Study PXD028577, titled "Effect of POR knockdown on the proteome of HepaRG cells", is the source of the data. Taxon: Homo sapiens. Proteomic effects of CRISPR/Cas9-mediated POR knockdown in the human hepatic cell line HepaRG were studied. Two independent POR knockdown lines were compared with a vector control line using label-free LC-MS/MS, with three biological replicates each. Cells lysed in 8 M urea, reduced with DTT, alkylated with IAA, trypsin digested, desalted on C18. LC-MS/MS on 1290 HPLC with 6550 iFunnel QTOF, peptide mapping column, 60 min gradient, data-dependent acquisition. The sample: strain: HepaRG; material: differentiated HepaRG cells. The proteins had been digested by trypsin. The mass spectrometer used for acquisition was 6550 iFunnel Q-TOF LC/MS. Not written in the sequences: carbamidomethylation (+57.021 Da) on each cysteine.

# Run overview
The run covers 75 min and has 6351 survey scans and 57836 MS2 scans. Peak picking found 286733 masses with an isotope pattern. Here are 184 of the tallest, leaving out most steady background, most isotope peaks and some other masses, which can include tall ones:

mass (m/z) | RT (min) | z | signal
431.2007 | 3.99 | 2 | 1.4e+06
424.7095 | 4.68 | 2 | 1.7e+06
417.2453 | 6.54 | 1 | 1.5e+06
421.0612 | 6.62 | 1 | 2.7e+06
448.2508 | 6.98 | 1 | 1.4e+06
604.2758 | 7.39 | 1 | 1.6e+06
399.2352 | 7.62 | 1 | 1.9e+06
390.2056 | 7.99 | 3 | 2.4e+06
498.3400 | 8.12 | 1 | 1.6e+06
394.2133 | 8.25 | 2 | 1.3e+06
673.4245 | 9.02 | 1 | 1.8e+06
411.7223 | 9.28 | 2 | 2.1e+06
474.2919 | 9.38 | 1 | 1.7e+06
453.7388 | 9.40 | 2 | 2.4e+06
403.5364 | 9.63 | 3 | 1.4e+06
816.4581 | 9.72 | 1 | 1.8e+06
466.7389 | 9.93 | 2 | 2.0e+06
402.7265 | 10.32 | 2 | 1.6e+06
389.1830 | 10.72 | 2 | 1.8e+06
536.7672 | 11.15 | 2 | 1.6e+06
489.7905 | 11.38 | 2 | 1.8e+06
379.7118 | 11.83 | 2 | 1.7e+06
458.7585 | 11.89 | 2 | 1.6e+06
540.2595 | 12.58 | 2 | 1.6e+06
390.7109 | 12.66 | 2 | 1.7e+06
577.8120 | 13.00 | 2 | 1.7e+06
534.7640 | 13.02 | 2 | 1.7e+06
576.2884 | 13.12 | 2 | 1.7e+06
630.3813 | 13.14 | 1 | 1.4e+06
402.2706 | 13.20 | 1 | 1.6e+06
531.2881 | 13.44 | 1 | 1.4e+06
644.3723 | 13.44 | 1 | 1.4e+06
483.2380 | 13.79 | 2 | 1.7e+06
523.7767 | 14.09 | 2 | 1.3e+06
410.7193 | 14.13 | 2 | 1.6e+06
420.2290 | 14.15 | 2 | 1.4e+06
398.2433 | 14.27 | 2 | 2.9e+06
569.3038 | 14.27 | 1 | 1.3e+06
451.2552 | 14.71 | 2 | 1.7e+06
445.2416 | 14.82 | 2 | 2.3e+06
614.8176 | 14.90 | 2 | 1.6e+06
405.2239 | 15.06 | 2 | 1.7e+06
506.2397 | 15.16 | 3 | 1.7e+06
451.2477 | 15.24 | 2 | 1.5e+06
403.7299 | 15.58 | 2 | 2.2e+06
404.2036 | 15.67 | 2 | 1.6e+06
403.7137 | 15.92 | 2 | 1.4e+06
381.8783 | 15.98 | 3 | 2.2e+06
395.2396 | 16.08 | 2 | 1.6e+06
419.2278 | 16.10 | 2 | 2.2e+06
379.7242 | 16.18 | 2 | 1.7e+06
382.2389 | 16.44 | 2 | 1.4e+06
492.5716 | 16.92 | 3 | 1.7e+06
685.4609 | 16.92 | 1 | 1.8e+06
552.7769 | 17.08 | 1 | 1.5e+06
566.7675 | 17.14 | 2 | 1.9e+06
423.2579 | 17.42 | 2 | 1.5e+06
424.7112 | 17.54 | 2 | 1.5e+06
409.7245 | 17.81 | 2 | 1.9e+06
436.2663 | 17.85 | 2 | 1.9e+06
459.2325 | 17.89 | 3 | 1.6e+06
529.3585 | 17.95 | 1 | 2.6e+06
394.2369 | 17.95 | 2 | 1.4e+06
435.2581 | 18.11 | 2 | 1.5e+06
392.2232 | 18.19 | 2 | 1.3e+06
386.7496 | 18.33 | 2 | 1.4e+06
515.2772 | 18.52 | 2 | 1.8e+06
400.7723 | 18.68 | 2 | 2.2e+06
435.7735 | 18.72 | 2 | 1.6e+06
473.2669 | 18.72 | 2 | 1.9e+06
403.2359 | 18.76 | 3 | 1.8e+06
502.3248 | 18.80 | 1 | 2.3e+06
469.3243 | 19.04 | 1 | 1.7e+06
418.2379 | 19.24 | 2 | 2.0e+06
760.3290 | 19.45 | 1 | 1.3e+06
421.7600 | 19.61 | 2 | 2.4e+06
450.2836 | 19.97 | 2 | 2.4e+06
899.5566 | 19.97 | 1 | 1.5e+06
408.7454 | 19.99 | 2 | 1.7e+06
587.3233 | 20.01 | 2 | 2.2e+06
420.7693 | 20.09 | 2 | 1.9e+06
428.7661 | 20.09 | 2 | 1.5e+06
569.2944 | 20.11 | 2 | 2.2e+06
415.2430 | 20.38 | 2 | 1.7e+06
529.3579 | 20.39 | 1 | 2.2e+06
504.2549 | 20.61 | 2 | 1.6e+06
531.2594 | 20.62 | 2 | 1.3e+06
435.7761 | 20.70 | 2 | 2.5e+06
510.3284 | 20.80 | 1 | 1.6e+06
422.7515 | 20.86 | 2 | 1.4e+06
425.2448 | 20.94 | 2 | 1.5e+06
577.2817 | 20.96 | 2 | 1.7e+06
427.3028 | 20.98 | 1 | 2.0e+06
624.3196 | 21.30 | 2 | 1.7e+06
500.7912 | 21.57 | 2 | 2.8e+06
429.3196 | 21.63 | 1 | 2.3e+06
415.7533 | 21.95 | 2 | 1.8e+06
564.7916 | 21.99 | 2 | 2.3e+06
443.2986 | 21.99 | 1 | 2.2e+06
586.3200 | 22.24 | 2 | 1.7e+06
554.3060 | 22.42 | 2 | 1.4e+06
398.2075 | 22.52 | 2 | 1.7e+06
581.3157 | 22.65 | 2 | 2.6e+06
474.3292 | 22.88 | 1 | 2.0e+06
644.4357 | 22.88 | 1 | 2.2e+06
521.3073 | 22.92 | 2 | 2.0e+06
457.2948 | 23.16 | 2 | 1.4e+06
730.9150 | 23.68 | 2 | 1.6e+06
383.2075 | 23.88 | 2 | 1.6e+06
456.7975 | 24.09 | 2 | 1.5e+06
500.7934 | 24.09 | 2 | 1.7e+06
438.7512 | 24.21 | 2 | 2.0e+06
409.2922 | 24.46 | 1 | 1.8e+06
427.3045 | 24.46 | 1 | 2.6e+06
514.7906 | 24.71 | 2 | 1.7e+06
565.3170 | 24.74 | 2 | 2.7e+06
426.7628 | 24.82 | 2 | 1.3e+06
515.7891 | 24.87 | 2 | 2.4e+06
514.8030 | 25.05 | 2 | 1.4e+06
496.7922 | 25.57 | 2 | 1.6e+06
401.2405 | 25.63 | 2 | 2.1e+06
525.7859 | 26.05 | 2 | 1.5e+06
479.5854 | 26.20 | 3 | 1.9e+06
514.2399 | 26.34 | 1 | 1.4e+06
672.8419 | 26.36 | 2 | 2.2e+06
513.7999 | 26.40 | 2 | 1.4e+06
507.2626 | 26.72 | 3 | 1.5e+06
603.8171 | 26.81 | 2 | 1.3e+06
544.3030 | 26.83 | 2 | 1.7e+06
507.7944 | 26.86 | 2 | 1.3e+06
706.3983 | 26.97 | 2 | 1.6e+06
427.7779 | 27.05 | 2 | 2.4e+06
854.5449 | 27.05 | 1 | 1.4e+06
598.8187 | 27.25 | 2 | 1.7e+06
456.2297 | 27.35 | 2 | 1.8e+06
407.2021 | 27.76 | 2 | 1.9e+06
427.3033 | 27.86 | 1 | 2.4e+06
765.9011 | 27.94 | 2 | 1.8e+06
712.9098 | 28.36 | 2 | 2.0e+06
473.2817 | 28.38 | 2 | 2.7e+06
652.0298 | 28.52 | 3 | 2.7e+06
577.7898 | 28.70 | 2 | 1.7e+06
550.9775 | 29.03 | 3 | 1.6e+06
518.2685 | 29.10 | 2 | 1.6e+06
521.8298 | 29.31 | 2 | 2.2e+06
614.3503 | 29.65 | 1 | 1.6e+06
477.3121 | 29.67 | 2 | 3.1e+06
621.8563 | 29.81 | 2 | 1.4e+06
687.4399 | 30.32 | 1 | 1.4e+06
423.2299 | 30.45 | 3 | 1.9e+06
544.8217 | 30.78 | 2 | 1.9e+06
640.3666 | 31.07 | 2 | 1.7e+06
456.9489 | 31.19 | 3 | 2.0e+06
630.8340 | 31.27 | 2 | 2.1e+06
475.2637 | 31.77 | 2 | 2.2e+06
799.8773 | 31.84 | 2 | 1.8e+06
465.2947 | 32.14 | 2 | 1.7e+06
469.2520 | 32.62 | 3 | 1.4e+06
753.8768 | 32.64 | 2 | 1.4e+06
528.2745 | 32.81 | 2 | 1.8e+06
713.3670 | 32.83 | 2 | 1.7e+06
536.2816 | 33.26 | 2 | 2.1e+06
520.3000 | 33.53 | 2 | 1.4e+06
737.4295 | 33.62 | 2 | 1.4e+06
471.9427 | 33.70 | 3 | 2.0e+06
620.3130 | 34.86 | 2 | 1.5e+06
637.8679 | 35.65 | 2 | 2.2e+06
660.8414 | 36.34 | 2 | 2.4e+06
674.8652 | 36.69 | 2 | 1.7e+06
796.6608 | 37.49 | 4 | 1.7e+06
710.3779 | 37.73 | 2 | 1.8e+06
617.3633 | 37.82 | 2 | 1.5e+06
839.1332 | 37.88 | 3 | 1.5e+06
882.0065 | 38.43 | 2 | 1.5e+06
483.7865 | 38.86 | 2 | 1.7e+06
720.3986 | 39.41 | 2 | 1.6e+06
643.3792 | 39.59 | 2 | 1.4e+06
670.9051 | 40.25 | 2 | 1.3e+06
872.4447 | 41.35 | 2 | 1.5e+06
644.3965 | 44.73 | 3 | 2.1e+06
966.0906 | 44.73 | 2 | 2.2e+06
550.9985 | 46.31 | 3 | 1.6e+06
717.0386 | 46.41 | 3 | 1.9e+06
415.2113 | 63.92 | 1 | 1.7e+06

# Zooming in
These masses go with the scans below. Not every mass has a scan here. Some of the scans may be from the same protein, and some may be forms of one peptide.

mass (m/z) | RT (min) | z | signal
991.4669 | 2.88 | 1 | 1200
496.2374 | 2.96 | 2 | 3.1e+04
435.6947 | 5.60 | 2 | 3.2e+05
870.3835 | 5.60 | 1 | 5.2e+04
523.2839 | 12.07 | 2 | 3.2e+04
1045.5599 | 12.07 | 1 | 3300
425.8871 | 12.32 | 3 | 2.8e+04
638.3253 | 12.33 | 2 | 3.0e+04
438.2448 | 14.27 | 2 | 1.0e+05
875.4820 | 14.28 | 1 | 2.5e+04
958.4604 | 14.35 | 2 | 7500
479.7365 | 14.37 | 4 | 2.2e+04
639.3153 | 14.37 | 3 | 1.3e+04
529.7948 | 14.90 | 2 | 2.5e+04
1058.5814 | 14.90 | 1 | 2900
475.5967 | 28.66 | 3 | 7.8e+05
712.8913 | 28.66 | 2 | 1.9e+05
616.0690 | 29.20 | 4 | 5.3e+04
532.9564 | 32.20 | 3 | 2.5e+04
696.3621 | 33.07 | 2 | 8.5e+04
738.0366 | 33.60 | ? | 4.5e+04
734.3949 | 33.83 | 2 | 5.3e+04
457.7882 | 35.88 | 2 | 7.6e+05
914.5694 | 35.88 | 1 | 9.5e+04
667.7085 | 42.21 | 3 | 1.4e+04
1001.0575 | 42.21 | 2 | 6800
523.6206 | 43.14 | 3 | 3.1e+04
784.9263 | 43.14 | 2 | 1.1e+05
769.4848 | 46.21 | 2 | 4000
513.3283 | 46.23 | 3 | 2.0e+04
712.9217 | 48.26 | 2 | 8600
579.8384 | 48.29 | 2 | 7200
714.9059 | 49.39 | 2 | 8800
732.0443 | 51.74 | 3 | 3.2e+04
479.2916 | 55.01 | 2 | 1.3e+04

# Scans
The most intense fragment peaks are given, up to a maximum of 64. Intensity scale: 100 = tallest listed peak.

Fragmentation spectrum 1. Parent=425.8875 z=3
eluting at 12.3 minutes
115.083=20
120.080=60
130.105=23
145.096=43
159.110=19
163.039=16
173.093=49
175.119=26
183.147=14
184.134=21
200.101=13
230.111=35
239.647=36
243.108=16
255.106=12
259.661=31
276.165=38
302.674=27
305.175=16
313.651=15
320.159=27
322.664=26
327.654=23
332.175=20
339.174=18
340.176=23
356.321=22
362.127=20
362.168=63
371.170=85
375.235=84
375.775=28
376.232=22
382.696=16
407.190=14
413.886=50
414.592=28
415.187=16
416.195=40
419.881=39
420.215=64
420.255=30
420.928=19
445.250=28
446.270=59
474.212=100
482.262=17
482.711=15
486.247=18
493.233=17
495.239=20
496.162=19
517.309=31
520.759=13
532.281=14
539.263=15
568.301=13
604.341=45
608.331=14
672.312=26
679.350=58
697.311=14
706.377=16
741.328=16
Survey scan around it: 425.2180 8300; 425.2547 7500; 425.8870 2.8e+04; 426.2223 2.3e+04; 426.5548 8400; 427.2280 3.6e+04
Proposed peptides:
1) RMDAPTSAAVTR: confident, 99%
From: Aldo-keto reductase family 7 member A3 (AKR7A3, O95154) (or a close relative)
Peak annotations: y1 = 175.119, y2 = 276.165, y3 = 375.235, y4 = 446.270, y5 = 517.309, y6 = 604.341, y6++ = 302.674, b4 = 474.212, b6 = 672.312, y10-NH3++ = 486.247, b6-H2O++ = 327.654, b7-H2O = 741.328, b7-H2O++ = 371.170, precursor-H2O+++ = 419.881, precursor-NH3+++ = 420.215, int. SAA = 230.111

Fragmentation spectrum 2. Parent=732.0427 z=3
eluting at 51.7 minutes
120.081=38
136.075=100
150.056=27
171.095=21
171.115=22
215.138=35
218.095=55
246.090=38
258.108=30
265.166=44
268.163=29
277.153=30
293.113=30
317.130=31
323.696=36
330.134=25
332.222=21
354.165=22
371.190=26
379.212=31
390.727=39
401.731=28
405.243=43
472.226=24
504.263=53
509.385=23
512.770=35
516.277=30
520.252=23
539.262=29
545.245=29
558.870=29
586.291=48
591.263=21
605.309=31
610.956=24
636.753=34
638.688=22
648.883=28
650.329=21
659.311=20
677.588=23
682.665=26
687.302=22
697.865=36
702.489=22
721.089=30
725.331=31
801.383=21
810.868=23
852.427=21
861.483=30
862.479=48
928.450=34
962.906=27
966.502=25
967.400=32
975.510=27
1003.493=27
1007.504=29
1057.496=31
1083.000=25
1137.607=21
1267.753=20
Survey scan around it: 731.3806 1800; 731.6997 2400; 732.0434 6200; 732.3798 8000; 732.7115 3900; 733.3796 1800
Proposed peptides: unknown

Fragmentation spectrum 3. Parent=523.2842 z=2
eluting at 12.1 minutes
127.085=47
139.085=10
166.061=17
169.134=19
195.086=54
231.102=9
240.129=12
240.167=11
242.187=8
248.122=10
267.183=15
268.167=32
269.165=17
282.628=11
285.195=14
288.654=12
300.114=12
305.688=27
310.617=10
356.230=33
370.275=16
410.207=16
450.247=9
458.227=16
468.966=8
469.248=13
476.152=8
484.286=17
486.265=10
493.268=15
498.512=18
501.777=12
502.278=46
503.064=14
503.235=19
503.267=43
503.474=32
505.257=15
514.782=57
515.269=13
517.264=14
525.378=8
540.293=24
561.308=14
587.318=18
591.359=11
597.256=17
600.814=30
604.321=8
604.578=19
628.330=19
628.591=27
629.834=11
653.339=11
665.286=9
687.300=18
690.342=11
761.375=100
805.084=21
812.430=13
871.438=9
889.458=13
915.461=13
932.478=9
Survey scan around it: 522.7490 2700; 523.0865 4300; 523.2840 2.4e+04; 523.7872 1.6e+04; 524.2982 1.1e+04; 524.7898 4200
Proposed peptides:
1) LK[Carbamyl]AEGSEIR: probable, 85%
2) anything else: unlikely, 15%
From: Protein disulfide-isomerase (P4HB, P07237)
Peak annotations: y5 = 561.308, y6 = 690.342, y7 = 761.375, y8 = 932.478, b2 = 285.195, b3 = 356.230, b8 = 871.438, y4-H2O = 486.265, y8-NH3 = 915.461, y8-NH3++ = 458.227, b2-H2O = 267.183, b2-NH3 = 268.167, precursor-NH3++ = 514.782

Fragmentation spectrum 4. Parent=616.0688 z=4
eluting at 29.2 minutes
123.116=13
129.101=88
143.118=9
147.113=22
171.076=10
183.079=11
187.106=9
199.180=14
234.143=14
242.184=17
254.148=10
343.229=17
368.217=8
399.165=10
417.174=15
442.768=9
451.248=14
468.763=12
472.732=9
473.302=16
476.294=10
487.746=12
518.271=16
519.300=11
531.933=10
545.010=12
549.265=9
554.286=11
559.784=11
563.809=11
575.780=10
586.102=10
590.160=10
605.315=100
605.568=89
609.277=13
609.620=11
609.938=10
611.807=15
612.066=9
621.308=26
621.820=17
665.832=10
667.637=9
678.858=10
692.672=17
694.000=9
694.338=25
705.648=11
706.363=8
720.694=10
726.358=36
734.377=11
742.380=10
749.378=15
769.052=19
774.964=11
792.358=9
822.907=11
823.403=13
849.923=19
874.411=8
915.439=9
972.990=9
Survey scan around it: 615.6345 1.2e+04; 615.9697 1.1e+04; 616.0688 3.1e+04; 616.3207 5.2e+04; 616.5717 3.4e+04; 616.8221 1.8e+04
Proposed peptides:
1) IK[Carbamyl]PHLMSQELPEDWDKQPVK: unlikely, 15%
2) [Carbamyl]-IKPHLMSQELPEDWDKQPVK: unlikely, 15%
3) anything else: likely, 70%
Positional isomers that this scan does not fully resolve.
From: Protein disulfide-isomerase (P4HB, P07237), if the peptide is right
Peak annotations for the first candidate: y1 = 147.113, y3 = 343.229, y10++ = 621.308, y12++ = 742.380, y14++ = 849.923, y15++ = 915.439, y17+++ = 694.000, y18+++ = 726.358, b4 = 519.300, b9++ = 554.286, b14++ = 874.411, y1-H2O = 129.101, precursor-NH3++++ = 611.807

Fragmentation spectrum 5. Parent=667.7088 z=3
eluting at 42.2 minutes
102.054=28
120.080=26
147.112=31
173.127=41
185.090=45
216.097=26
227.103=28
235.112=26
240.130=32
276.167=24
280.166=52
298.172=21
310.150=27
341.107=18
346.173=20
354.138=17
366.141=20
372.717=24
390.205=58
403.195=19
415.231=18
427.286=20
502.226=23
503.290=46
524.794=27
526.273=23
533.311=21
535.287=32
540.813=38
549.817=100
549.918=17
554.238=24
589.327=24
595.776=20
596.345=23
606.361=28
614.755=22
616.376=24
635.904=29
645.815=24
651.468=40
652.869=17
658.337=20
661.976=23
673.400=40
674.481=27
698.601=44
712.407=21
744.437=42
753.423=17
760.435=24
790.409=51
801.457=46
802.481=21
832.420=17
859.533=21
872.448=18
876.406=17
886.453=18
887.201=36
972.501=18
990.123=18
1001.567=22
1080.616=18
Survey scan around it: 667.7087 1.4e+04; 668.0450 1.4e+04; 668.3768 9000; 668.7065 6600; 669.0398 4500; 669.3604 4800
Proposed peptides:
1) VSVFQTQLPSLGAGLLQSR: confident, 99%
From: Protein transport protein Sec24B (SEC24B, O95487)
Peak annotations: y3 = 390.205, y4 = 503.290, y5 = 616.376, y6 = 673.400, y7 = 744.437, y7++ = 372.717, y8 = 801.457, y10 = 1001.567, y11++ = 549.817, y12++ = 606.361, b7 = 790.409, y11-H2O = 1080.616, y11-H2O++ = 540.813, y14-NH3++ = 712.407, b4-H2O = 415.231, b8-NH3 = 886.453, imm. F = 120.080

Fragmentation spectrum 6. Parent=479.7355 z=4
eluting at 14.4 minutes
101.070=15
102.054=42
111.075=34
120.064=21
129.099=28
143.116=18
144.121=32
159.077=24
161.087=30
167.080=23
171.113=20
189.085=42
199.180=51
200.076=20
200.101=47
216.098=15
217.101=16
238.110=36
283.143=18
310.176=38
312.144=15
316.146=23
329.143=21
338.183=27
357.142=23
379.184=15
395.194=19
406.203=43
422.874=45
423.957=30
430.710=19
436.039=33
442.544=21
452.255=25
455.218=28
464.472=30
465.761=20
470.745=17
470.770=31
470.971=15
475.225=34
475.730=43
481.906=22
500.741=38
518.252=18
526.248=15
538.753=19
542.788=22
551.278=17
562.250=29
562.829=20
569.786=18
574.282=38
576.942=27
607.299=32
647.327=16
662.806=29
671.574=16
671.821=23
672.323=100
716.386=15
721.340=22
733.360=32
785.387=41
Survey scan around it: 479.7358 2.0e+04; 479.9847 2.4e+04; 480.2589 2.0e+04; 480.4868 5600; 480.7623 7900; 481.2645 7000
Proposed peptides:
1) TSSAQVEGGVHSLHSYEK: probable, 90%
From: Inosine-5'-monophosphate dehydrogenase 2 (IMPDH2, P12268)
Peak annotations: y4 = 526.248, y8++ = 500.741, y11++ = 607.299, y12++ = 671.821, y14++ = 785.387, b2 = 189.085, b6 = 574.282, y10-H2O++ = 569.786, y12-H2O++ = 662.806, b4-H2O = 329.143, b11-H2O++ = 518.252, b12-NH3++ = 562.250, precursor-H2O++++ = 475.225, int. HSL = 338.183, imm. Q = 101.070, imm. E = 102.054

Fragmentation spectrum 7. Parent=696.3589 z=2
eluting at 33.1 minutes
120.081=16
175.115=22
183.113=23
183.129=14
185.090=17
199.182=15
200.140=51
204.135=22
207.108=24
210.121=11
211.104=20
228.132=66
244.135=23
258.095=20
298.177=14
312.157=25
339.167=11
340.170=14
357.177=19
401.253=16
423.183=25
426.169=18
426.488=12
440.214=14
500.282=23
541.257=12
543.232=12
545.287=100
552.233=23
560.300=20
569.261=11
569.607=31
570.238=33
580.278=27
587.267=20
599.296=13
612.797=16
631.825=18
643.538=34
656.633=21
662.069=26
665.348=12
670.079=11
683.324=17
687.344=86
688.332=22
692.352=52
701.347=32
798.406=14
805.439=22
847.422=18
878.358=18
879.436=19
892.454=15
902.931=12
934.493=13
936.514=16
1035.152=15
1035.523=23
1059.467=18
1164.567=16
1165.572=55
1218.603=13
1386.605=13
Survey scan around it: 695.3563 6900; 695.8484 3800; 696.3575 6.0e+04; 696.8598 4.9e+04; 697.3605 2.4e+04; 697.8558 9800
Proposed peptides:
1) QVETELFPCLR: probable, 90%
From: Aldo-keto reductase family 7 member A3 (AKR7A3, O95154) (or a close relative)
Peak annotations: y1 = 175.115, y4 = 545.287, y5 = 692.352, y6 = 805.439, y7 = 934.493, y8 = 1035.523, y9 = 1164.567, b2 = 228.132, b3 = 357.177, b5 = 587.267, b7 = 847.422, b2-H2O = 210.121, b2-NH3 = 211.104, b3-H2O = 339.167, b4-H2O = 440.214, b5-H2O = 569.261, b5-NH3 = 570.238, b6-NH3 = 683.324, a2 = 200.140, precursor-H2O++ = 687.344, imm. F = 120.081

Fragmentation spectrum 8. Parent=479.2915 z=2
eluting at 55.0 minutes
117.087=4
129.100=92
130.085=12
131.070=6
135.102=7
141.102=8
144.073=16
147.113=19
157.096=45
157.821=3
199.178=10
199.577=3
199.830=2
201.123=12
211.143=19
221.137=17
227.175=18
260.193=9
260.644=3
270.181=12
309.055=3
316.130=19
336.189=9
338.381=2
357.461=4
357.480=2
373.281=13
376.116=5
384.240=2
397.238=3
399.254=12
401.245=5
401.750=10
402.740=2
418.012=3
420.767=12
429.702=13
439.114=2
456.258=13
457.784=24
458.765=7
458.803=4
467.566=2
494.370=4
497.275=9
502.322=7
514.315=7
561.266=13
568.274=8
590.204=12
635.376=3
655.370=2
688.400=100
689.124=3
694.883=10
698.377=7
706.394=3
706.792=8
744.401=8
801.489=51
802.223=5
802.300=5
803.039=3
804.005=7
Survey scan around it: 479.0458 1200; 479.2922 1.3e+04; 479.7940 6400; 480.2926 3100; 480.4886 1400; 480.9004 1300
Proposed peptides:
1) [Carbamyl]-IIWELIK: probable, 90%
From: Isocitrate dehydrogenase [NADP] cytoplasmic (IDH1, O75874)
Peak annotations: y1 = 147.113, y2 = 260.193, y3 = 373.281, y4 = 502.322, y5 = 688.400, y6 = 801.489, y6++ = 401.245, b1 = 157.096, b2 = 270.181, b3 = 456.258, b5 = 698.377, y1-NH3 = 130.085, y5-NH3++ = 336.189, a1 = 129.100, int. LI-CO = 199.178, int. LI = 227.175, int. WE = 316.130

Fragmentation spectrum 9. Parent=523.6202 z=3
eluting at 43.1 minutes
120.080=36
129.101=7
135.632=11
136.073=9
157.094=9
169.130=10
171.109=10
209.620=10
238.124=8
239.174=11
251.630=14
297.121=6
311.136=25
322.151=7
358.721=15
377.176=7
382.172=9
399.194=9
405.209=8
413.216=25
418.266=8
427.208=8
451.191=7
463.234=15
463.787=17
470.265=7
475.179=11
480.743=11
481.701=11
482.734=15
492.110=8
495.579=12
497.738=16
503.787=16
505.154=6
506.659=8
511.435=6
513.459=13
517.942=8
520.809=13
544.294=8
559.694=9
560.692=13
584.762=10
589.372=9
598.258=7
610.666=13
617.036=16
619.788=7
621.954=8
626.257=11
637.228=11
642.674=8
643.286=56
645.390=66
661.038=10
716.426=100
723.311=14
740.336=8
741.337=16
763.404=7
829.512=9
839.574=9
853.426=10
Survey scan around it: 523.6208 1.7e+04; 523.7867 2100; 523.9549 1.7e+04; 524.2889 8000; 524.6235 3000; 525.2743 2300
Proposed peptides:
1) FYAFNPLAGGLLTGK: confident, 99%
From: Aldo-keto reductase family 7 member A3 (AKR7A3, O95154)
Peak annotations: y4 = 418.266, y7 = 645.390, y8 = 716.426, y8++ = 358.721, y9 = 829.512, y10++ = 463.787, y11++ = 520.809, b2 = 311.136, b3 = 382.172, b5 = 643.286, b6 = 740.336, b7 = 853.426, y1-H2O = 129.101, b5-NH3 = 626.257, b6-NH3 = 723.311, precursor-NH3+++ = 517.942, imm. F = 120.080, imm. Y = 136.073

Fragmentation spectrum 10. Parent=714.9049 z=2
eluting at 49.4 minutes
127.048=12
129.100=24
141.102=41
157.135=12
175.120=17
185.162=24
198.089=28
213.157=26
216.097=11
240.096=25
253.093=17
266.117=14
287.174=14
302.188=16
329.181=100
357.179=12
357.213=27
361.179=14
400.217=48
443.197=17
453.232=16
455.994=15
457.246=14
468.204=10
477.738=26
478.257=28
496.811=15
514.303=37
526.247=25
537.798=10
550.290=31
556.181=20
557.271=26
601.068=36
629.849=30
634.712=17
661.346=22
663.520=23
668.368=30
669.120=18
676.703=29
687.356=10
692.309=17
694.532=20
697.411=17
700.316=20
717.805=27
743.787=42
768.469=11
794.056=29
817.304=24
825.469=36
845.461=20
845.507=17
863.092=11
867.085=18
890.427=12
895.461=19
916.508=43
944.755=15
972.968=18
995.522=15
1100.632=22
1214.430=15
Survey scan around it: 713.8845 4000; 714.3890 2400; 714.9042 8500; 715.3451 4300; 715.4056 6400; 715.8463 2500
Proposed peptides:
1) [Carbamyl]-TALALAIAQELGSK: probable, 90%
From: RuvB-like 1 (RUVBL1, Q9Y265)
Peak annotations: y6 = 661.346, y8 = 845.461, y9 = 916.508, y11 = 1100.632, b2 = 216.097, b3 = 329.181, b4 = 400.217, b7 = 697.411, b8 = 768.469, b2-H2O = 198.089

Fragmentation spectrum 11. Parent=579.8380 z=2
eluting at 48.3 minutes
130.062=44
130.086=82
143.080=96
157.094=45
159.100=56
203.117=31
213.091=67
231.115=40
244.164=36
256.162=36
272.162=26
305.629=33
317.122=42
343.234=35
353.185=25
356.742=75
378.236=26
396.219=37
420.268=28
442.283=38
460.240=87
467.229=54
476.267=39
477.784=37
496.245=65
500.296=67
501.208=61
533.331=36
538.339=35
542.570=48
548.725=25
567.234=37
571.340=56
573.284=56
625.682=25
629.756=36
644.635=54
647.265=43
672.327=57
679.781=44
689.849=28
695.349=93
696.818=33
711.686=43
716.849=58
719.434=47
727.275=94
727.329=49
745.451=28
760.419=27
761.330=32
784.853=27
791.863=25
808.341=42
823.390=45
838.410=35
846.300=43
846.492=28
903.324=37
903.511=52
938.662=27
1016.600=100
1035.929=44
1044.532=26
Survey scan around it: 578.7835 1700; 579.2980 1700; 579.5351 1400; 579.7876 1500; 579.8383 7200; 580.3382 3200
Proposed peptides:
1) [Carbamyl]-VIGTLLGTVDK: unlikely, 30%
2) anything else: likely, 70%
From: Eukaryotic translation initiation factor 3 subunit F (EIF3F, O00303), if the peptide is right
Peak annotations: y7 = 745.451, y8 = 846.492, y9 = 903.511, y10 = 1016.600, b1 = 143.080, b2 = 256.162, y1-NH3 = 130.086, y10-NH3++ = 500.296, b4-H2O = 396.219

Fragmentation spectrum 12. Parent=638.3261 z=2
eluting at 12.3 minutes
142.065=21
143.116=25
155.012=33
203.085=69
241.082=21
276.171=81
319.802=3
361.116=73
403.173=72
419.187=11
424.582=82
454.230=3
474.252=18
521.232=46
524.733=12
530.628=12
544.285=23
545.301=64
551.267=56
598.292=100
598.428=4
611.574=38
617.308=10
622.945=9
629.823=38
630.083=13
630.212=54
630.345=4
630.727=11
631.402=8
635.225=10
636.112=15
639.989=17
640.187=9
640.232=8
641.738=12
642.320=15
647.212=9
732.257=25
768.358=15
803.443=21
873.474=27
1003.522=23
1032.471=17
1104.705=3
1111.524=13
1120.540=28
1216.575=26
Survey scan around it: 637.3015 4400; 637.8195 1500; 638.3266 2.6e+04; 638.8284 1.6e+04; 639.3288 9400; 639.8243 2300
Proposed peptides:
1) RMDAPTSAAVTR: likely, 80%
2) anything else: unlikely, 20%
From: Aldo-keto reductase family 7 member A3 (AKR7A3, O95154) (or a close relative), if the peptide is right
Peak annotations: y2 = 276.171, y9 = 873.474, b3 = 403.173, b11++ = 551.267, precursor-NH3++ = 629.823

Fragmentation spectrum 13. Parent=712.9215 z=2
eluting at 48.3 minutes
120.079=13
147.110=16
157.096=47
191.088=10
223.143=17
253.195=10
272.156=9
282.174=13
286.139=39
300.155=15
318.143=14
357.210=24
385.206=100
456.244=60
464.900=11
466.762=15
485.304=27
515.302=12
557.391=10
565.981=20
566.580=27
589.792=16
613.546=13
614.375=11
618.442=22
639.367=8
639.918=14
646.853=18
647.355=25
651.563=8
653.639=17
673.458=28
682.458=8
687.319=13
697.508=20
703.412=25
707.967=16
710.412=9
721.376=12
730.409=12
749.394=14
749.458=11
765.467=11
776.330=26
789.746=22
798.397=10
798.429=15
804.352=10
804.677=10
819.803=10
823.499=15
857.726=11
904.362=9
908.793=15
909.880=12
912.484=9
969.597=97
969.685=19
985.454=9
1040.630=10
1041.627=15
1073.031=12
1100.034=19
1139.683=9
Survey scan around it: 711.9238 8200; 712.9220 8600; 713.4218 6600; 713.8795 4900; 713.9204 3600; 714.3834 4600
Proposed peptides:
1) [Carbamyl]-LEVAPISDIIAIK: probable, 90%
From: Electron transfer flavoprotein subunit alpha, mitochondrial (ETFA, P13804)
Peak annotations: y1 = 147.110, y5 = 557.391, y9 = 969.597, y9++ = 485.304, y10 = 1040.630, y11 = 1139.683, b1 = 157.096, b2 = 286.139, b3 = 385.206, b4 = 456.244, a3 = 357.210, int. EVA = 300.155, int. PISDII = 639.367

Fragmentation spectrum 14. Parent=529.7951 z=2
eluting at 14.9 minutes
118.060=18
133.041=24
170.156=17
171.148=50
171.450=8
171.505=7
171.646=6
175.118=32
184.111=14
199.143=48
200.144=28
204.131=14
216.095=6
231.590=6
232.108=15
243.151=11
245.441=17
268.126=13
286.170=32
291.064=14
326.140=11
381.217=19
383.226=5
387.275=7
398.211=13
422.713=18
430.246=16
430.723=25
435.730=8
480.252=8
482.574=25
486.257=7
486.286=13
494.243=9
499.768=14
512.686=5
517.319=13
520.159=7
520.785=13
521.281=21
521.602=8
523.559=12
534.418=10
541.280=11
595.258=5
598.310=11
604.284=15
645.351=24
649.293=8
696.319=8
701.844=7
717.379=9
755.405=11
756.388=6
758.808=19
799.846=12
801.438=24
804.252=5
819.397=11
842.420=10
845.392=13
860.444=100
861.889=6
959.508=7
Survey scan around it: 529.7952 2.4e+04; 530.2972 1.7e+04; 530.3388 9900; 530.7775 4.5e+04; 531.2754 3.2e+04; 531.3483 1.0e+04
Proposed peptides:
1) VVSQEEIVR: confident, 98%
From: ATP-dependent translocase ABCB1 (ABCB1, P08183)
Peak annotations: y1 = 175.118, y3 = 387.275, y5 = 645.351, y7 = 860.444, y7++ = 430.723, y8 = 959.508, y8++ = 480.252, b2 = 199.143, b3 = 286.170, y6-H2O = 755.405, y6-NH3 = 756.388, y7-H2O = 842.420, a2 = 171.148, precursor-H2O++ = 520.785, precursor-NH3++ = 521.281

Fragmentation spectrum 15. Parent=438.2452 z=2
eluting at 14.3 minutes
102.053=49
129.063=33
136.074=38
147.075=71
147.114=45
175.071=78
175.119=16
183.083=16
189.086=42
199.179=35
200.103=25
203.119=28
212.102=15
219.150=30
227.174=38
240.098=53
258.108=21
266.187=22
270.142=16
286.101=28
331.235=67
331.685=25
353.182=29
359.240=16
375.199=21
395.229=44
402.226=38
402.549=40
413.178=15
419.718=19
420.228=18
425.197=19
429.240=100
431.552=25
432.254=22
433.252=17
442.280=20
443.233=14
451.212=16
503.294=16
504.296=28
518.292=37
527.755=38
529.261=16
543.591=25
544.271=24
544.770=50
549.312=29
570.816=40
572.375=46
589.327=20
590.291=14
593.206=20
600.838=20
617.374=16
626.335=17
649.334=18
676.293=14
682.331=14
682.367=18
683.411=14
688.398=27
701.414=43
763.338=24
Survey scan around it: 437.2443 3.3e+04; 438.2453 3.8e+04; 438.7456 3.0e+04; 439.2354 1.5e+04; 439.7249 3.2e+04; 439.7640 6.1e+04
Proposed peptides:
1) SSELQAIK: probable, 95%
From: RNA-binding protein Raly (RALY, Q9UKM9)
Peak annotations: y1 = 147.114, y3 = 331.235, y5 = 572.375, y6 = 701.414, b2 = 175.071, y6-H2O = 683.411, b3-H2O = 286.101, a2 = 147.075, precursor-H2O++ = 429.240, imm. E = 102.053

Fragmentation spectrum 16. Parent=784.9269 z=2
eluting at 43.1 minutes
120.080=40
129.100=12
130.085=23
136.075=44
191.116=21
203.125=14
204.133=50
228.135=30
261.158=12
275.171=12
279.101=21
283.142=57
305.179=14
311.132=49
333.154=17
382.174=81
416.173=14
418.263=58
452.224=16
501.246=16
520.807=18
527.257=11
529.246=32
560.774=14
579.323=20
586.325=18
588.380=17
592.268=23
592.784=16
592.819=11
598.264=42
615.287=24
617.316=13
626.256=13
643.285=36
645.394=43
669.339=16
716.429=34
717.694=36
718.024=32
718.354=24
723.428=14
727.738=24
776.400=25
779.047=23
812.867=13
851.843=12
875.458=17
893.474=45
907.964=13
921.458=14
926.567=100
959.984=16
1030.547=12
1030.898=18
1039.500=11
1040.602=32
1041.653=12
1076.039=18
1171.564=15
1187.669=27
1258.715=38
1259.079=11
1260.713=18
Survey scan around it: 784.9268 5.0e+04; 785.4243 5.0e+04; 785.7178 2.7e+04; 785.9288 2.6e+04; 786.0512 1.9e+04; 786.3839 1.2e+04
Same neutral mass as scan 9, at another charge and at about the same time. Shared peaks include scan 9's b3, b5, y4, y7, y8 and y11++.
Proposed peptides:
1) FYAFNPLAGGLLTGK: confident, 99%
From: Aldo-keto reductase family 7 member A3 (AKR7A3, O95154)
Peak annotations: y2 = 204.133, y3 = 305.179, y4 = 418.263, y6 = 588.380, y7 = 645.394, y8 = 716.429, y10 = 926.567, y11 = 1040.602, y11++ = 520.807, y12 = 1187.669, y13 = 1258.715, b3 = 382.174, b4 = 529.246, b5 = 643.285, y1-H2O = 129.100, y1-NH3 = 130.085, b5-NH3 = 626.256, a2 = 283.142, a4 = 501.246, a5 = 615.287, precursor-NH3++ = 776.400, int. GGL = 228.135, int. AFN = 333.154, imm. F = 120.080, imm. Y = 136.075

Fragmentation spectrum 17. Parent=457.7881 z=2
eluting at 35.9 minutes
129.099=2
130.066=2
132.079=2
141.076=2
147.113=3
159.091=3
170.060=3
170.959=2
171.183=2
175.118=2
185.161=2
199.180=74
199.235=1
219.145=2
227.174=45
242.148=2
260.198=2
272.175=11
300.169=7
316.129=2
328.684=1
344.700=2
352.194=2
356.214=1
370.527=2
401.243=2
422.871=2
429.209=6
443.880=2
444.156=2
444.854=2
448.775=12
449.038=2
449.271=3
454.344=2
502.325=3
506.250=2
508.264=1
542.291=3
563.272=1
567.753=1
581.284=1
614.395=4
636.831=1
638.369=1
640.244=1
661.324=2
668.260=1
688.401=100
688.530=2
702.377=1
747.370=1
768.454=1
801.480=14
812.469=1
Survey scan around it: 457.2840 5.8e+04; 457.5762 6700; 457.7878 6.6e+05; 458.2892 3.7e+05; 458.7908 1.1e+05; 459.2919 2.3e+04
Against scan 8, this peptide measures about 43.01 Da lighter. The peaks in common include scan 8's y1, y2, y4, y5, y6 and y6++. Shifted by that mass: that scan's b2 to 227.174.
Proposed peptides:
1) IIWELIK: confident, 99%
From: Isocitrate dehydrogenase [NADP] cytoplasmic (IDH1, O75874)
Peak annotations: y1 = 147.113, y2 = 260.198, y4 = 502.325, y5 = 688.401, y5++ = 344.700, y6 = 801.480, y6++ = 401.243, b2 = 227.174, b4 = 542.291, b6 = 768.454, a2 = 199.180, precursor-H2O++ = 448.775, precursor-NH3++ = 449.271, int. IW-CO = 272.175, int. IW = 300.169, int. WE = 316.129, int. ELI = 356.214, int. IWE = 429.209, imm. W = 159.091

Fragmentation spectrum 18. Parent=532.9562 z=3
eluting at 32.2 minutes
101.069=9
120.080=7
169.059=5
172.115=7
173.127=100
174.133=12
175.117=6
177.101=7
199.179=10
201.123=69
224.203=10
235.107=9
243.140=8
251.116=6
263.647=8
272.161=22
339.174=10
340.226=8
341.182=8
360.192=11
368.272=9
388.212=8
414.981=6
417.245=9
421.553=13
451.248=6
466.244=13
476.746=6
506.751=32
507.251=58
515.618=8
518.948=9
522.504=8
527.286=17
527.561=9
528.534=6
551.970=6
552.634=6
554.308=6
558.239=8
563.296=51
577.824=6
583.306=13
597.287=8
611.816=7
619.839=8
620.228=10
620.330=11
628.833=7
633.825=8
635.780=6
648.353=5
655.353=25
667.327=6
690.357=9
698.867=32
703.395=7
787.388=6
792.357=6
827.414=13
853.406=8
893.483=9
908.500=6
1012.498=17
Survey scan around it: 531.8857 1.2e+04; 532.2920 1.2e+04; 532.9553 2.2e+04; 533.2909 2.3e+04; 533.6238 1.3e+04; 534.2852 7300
Proposed peptides:
1) SLSALIGQCIHIER: confident, 99%
From: Retrotransposon-derived protein PEG10 (PEG10, Q86TG7)
Peak annotations: y1 = 175.117, y3 = 417.245, y4 = 554.308, y6 = 827.414, y8 = 1012.498, y8++ = 506.751, y9++ = 563.296, y10++ = 619.839, y11++ = 655.353, y12++ = 698.867, b2 = 201.123, y12-NH3++ = 690.357, b4-H2O = 341.182, a2 = 173.127, precursor-NH3+++ = 527.286, int. LSA = 272.161, imm. Q = 101.069

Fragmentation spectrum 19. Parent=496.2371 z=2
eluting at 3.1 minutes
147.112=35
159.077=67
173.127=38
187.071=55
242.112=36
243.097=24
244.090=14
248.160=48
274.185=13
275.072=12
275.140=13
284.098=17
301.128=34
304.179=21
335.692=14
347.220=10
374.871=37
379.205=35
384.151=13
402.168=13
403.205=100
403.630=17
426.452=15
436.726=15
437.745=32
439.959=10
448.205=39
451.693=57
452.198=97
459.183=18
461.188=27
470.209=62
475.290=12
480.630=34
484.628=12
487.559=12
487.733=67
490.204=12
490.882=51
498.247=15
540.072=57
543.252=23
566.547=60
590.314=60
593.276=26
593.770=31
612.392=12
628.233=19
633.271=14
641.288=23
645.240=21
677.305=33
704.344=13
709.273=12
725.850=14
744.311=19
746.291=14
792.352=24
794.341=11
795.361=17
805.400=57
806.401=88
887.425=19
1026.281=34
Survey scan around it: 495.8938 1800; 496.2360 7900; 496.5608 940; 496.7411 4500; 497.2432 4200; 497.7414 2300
Proposed peptides:
1) DATNDQVTK: confident, 99%
From: Isocitrate dehydrogenase [NADP] cytoplasmic (IDH1, O75874)
Peak annotations: y1 = 147.112, y2 = 248.160, y4 = 475.290, y5 = 590.314, y6 = 704.344, y7 = 805.400, y7++ = 403.205, b2 = 187.071, b4 = 402.168, b6 = 645.240, b7 = 744.311, b4-H2O = 384.151, a2 = 159.077, precursor-NH3++ = 487.733, int. TNDQ = 459.183

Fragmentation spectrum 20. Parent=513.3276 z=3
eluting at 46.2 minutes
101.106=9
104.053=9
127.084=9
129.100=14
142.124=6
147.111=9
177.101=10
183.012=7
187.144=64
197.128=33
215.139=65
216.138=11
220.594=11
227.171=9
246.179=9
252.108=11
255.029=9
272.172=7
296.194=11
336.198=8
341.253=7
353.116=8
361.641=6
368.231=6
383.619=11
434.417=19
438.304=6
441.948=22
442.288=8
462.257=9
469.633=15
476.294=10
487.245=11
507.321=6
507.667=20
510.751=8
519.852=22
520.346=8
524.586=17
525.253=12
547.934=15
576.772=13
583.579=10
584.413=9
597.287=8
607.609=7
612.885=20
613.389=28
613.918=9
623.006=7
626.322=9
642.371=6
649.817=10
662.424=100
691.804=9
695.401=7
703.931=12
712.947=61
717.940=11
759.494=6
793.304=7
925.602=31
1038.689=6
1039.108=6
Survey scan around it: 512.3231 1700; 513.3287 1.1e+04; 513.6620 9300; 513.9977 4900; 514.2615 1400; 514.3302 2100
Proposed peptides:
1) ITVWLDLLKPIVK: confident, 99%
From: FERM, ARHGEF and pleckstrin domain-containing protein 1 (FARP1, Q9Y4F1)
Peak annotations: y1 = 147.111, y2 = 246.179, y5 = 584.413, y8 = 925.602, y9 = 1038.689, y9++ = 519.852, y10++ = 612.885, y11++ = 662.424, y11+++ = 441.948, y12++ = 712.947, b2 = 215.139, y3-H2O = 341.253, y4-H2O = 438.304, y12-H2O++ = 703.931, b2-H2O = 197.128, b3-H2O = 296.194, a2 = 187.144, precursor-H2O+++ = 507.321, imm. K = 101.106, y10++ isotope = 613.389

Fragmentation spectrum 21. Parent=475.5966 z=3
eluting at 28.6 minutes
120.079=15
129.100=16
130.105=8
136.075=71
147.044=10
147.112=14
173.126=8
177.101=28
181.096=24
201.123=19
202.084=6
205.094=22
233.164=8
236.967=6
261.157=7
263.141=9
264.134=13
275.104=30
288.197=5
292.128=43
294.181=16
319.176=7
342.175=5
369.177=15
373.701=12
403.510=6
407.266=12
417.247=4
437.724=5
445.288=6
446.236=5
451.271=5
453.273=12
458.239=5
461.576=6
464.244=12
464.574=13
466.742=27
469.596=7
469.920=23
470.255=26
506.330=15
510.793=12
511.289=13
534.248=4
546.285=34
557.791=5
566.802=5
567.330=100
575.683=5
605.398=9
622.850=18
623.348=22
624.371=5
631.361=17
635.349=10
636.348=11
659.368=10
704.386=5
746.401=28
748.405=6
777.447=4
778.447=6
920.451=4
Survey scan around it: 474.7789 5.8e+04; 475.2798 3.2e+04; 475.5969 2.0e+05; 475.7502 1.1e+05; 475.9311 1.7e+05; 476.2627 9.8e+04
Proposed peptides:
1) YQLDKDGVVLFK: confident, 99%
From: Protein disulfide-isomerase (P4HB, P07237)
Peak annotations: y1 = 147.112, y2 = 294.181, y3 = 407.266, y4 = 506.330, y5 = 605.398, y7 = 777.447, y8++ = 453.273, y9++ = 510.793, y10++ = 567.330, y11++ = 631.361, b2 = 292.128, y1-H2O = 129.100, y11-NH3++ = 622.850, b2-NH3 = 275.104, b10-NH3++ = 557.791, a2 = 264.134, precursor-H2O+++ = 469.596, precursor-NH3+++ = 469.920, int. LF-CO = 233.164, int. LF = 261.157, imm. F = 120.079, imm. Y = 136.075, precursor-NH3+++ isotope = 470.255, y11-NH3++ isotope = 623.348
Likely co-fragmented peptide: GFSLEELR (2+), giving y3 = 417.247, y4 = 546.285, y5 = 659.368, y6 = 746.401

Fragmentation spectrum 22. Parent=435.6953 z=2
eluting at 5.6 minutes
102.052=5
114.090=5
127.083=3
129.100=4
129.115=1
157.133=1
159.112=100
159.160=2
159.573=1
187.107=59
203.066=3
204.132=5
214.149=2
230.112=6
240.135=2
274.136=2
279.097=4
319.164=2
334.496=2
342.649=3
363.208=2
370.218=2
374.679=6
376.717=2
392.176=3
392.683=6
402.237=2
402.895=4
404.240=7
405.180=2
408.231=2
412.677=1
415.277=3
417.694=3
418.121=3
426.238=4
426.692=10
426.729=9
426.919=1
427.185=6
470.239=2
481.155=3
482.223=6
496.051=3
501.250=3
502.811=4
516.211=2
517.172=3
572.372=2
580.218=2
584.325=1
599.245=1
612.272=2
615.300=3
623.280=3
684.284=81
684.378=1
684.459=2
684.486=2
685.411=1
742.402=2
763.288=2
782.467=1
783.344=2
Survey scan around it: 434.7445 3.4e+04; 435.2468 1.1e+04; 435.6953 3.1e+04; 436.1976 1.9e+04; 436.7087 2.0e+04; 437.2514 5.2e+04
Proposed peptides:
1) SVSDYDGK: confident, 99%
From: Protein disulfide-isomerase (P4HB, P07237)
Peak annotations: y2 = 204.132, y3 = 319.164, y4 = 482.223, y6 = 684.284, y6++ = 342.649, y7 = 783.344, y7++ = 392.176, b2 = 187.107, b3 = 274.136, y5-NH3 = 580.218, a2 = 159.112, precursor-H2O++ = 426.692, precursor-NH3++ = 427.185, int. SD = 203.066, int. DY = 279.097, int. SDYD = 481.155

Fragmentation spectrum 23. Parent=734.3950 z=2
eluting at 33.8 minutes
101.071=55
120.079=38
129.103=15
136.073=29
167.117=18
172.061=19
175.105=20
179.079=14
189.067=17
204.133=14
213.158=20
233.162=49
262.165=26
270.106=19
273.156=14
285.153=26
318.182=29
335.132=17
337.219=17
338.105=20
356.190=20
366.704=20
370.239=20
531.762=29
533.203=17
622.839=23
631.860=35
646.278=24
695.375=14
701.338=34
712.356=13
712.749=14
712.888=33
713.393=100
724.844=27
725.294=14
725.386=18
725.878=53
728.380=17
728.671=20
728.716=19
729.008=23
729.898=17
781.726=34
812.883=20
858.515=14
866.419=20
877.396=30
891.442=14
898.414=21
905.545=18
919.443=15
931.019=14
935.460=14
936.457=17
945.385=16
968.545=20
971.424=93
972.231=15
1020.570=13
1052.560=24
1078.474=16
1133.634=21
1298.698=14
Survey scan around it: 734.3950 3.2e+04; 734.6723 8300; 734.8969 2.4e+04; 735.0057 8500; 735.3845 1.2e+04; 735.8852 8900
Proposed peptides:
1) [Carbamyl]-YQLDKDGVVLFK: unlikely, 30%
2) anything else: likely, 70%
From: Protein disulfide-isomerase (P4HB, P07237), if the peptide is right
Peak annotations: y8 = 905.545, y9 = 1020.570, b2 = 335.132, y1-H2O = 129.103, y11-NH3++ = 622.839, a1 = 179.079, precursor-H2O++ = 725.386, precursor-NH3++ = 725.878, imm. Q = 101.071, imm. F = 120.079, imm. Y = 136.073

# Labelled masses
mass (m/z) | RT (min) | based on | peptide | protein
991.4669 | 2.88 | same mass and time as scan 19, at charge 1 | DATNDQVTK | IDH1
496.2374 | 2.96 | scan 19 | DATNDQVTK | IDH1
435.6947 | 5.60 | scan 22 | SVSDYDGK | P4HB
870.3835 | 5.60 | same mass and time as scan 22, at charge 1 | SVSDYDGK | P4HB
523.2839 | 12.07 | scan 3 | LK[Carbamyl]AEGSEIR | P4HB
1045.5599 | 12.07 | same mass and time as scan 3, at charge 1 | LK[Carbamyl]AEGSEIR | P4HB
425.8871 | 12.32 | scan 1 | RMDAPTSAAVTR | AKR7A3 (or a close relative)
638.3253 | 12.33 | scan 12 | RMDAPTSAAVTR (uncertain) | AKR7A3 (or a close relative), if the peptide is right
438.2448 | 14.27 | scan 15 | SSELQAIK | RALY
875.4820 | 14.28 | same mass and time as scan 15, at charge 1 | SSELQAIK | RALY
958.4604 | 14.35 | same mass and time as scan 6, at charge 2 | TSSAQVEGGVHSLHSYEK | IMPDH2
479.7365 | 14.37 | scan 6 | TSSAQVEGGVHSLHSYEK | IMPDH2
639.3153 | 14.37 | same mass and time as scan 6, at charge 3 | TSSAQVEGGVHSLHSYEK | IMPDH2
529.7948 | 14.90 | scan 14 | VVSQEEIVR | ABCB1
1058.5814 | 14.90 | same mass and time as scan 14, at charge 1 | VVSQEEIVR | ABCB1
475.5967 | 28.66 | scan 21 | YQLDKDGVVLFK | P4HB
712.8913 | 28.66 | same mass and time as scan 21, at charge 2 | YQLDKDGVVLFK | P4HB
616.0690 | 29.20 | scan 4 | IK[Carbamyl]PHLMSQELPEDWDKQPVK (only a guess) | P4HB, if the peptide is right
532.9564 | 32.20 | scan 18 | SLSALIGQCIHIER | PEG10
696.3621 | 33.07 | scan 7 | QVETELFPCLR | AKR7A3 (or a close relative)
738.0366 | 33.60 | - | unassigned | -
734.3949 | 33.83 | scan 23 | [Carbamyl]-YQLDKDGVVLFK (only a guess) | P4HB, if the peptide is right
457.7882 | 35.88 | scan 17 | IIWELIK | IDH1
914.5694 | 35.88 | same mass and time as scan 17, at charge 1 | IIWELIK | IDH1
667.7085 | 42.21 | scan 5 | VSVFQTQLPSLGAGLLQSR | SEC24B
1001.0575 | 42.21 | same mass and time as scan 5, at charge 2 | VSVFQTQLPSLGAGLLQSR | SEC24B
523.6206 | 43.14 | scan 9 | FYAFNPLAGGLLTGK | AKR7A3
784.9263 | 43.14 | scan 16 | FYAFNPLAGGLLTGK | AKR7A3
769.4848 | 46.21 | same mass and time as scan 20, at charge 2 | ITVWLDLLKPIVK | FARP1
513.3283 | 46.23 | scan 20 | ITVWLDLLKPIVK | FARP1
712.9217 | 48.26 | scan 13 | [Carbamyl]-LEVAPISDIIAIK | ETFA
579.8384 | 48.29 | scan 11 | [Carbamyl]-VIGTLLGTVDK (only a guess) | EIF3F, if the peptide is right
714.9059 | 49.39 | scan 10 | [Carbamyl]-TALALAIAQELGSK | RUVBL1
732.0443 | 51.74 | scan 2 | unassigned | -
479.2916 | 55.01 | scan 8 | [Carbamyl]-IIWELIK | IDH1

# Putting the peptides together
- Scans 1, 7, 9 and 16: 3 peptides of Aldo-keto reductase family 7 member A3 (AKR7A3, O95154). These scans cover residues 22-33, 178-188 and 194-208 of its 331 residues. 2 of the peptides could also come from a close relative. Scan 12 may belong here too.
- Scans 3, 21 and 22: 3 peptides of Protein disulfide-isomerase (P4HB, P07237). These scans cover residues 70-78, 196-207 and 264-271 of its 508 residues. Scans 4 and 23 may belong here too.
- Scans 8, 17 and 19: 2 peptides of Isocitrate dehydrogenase [NADP] cytoplasmic (IDH1, O75874). These scans cover residues 21-27 and 50-58 of its 414 residues.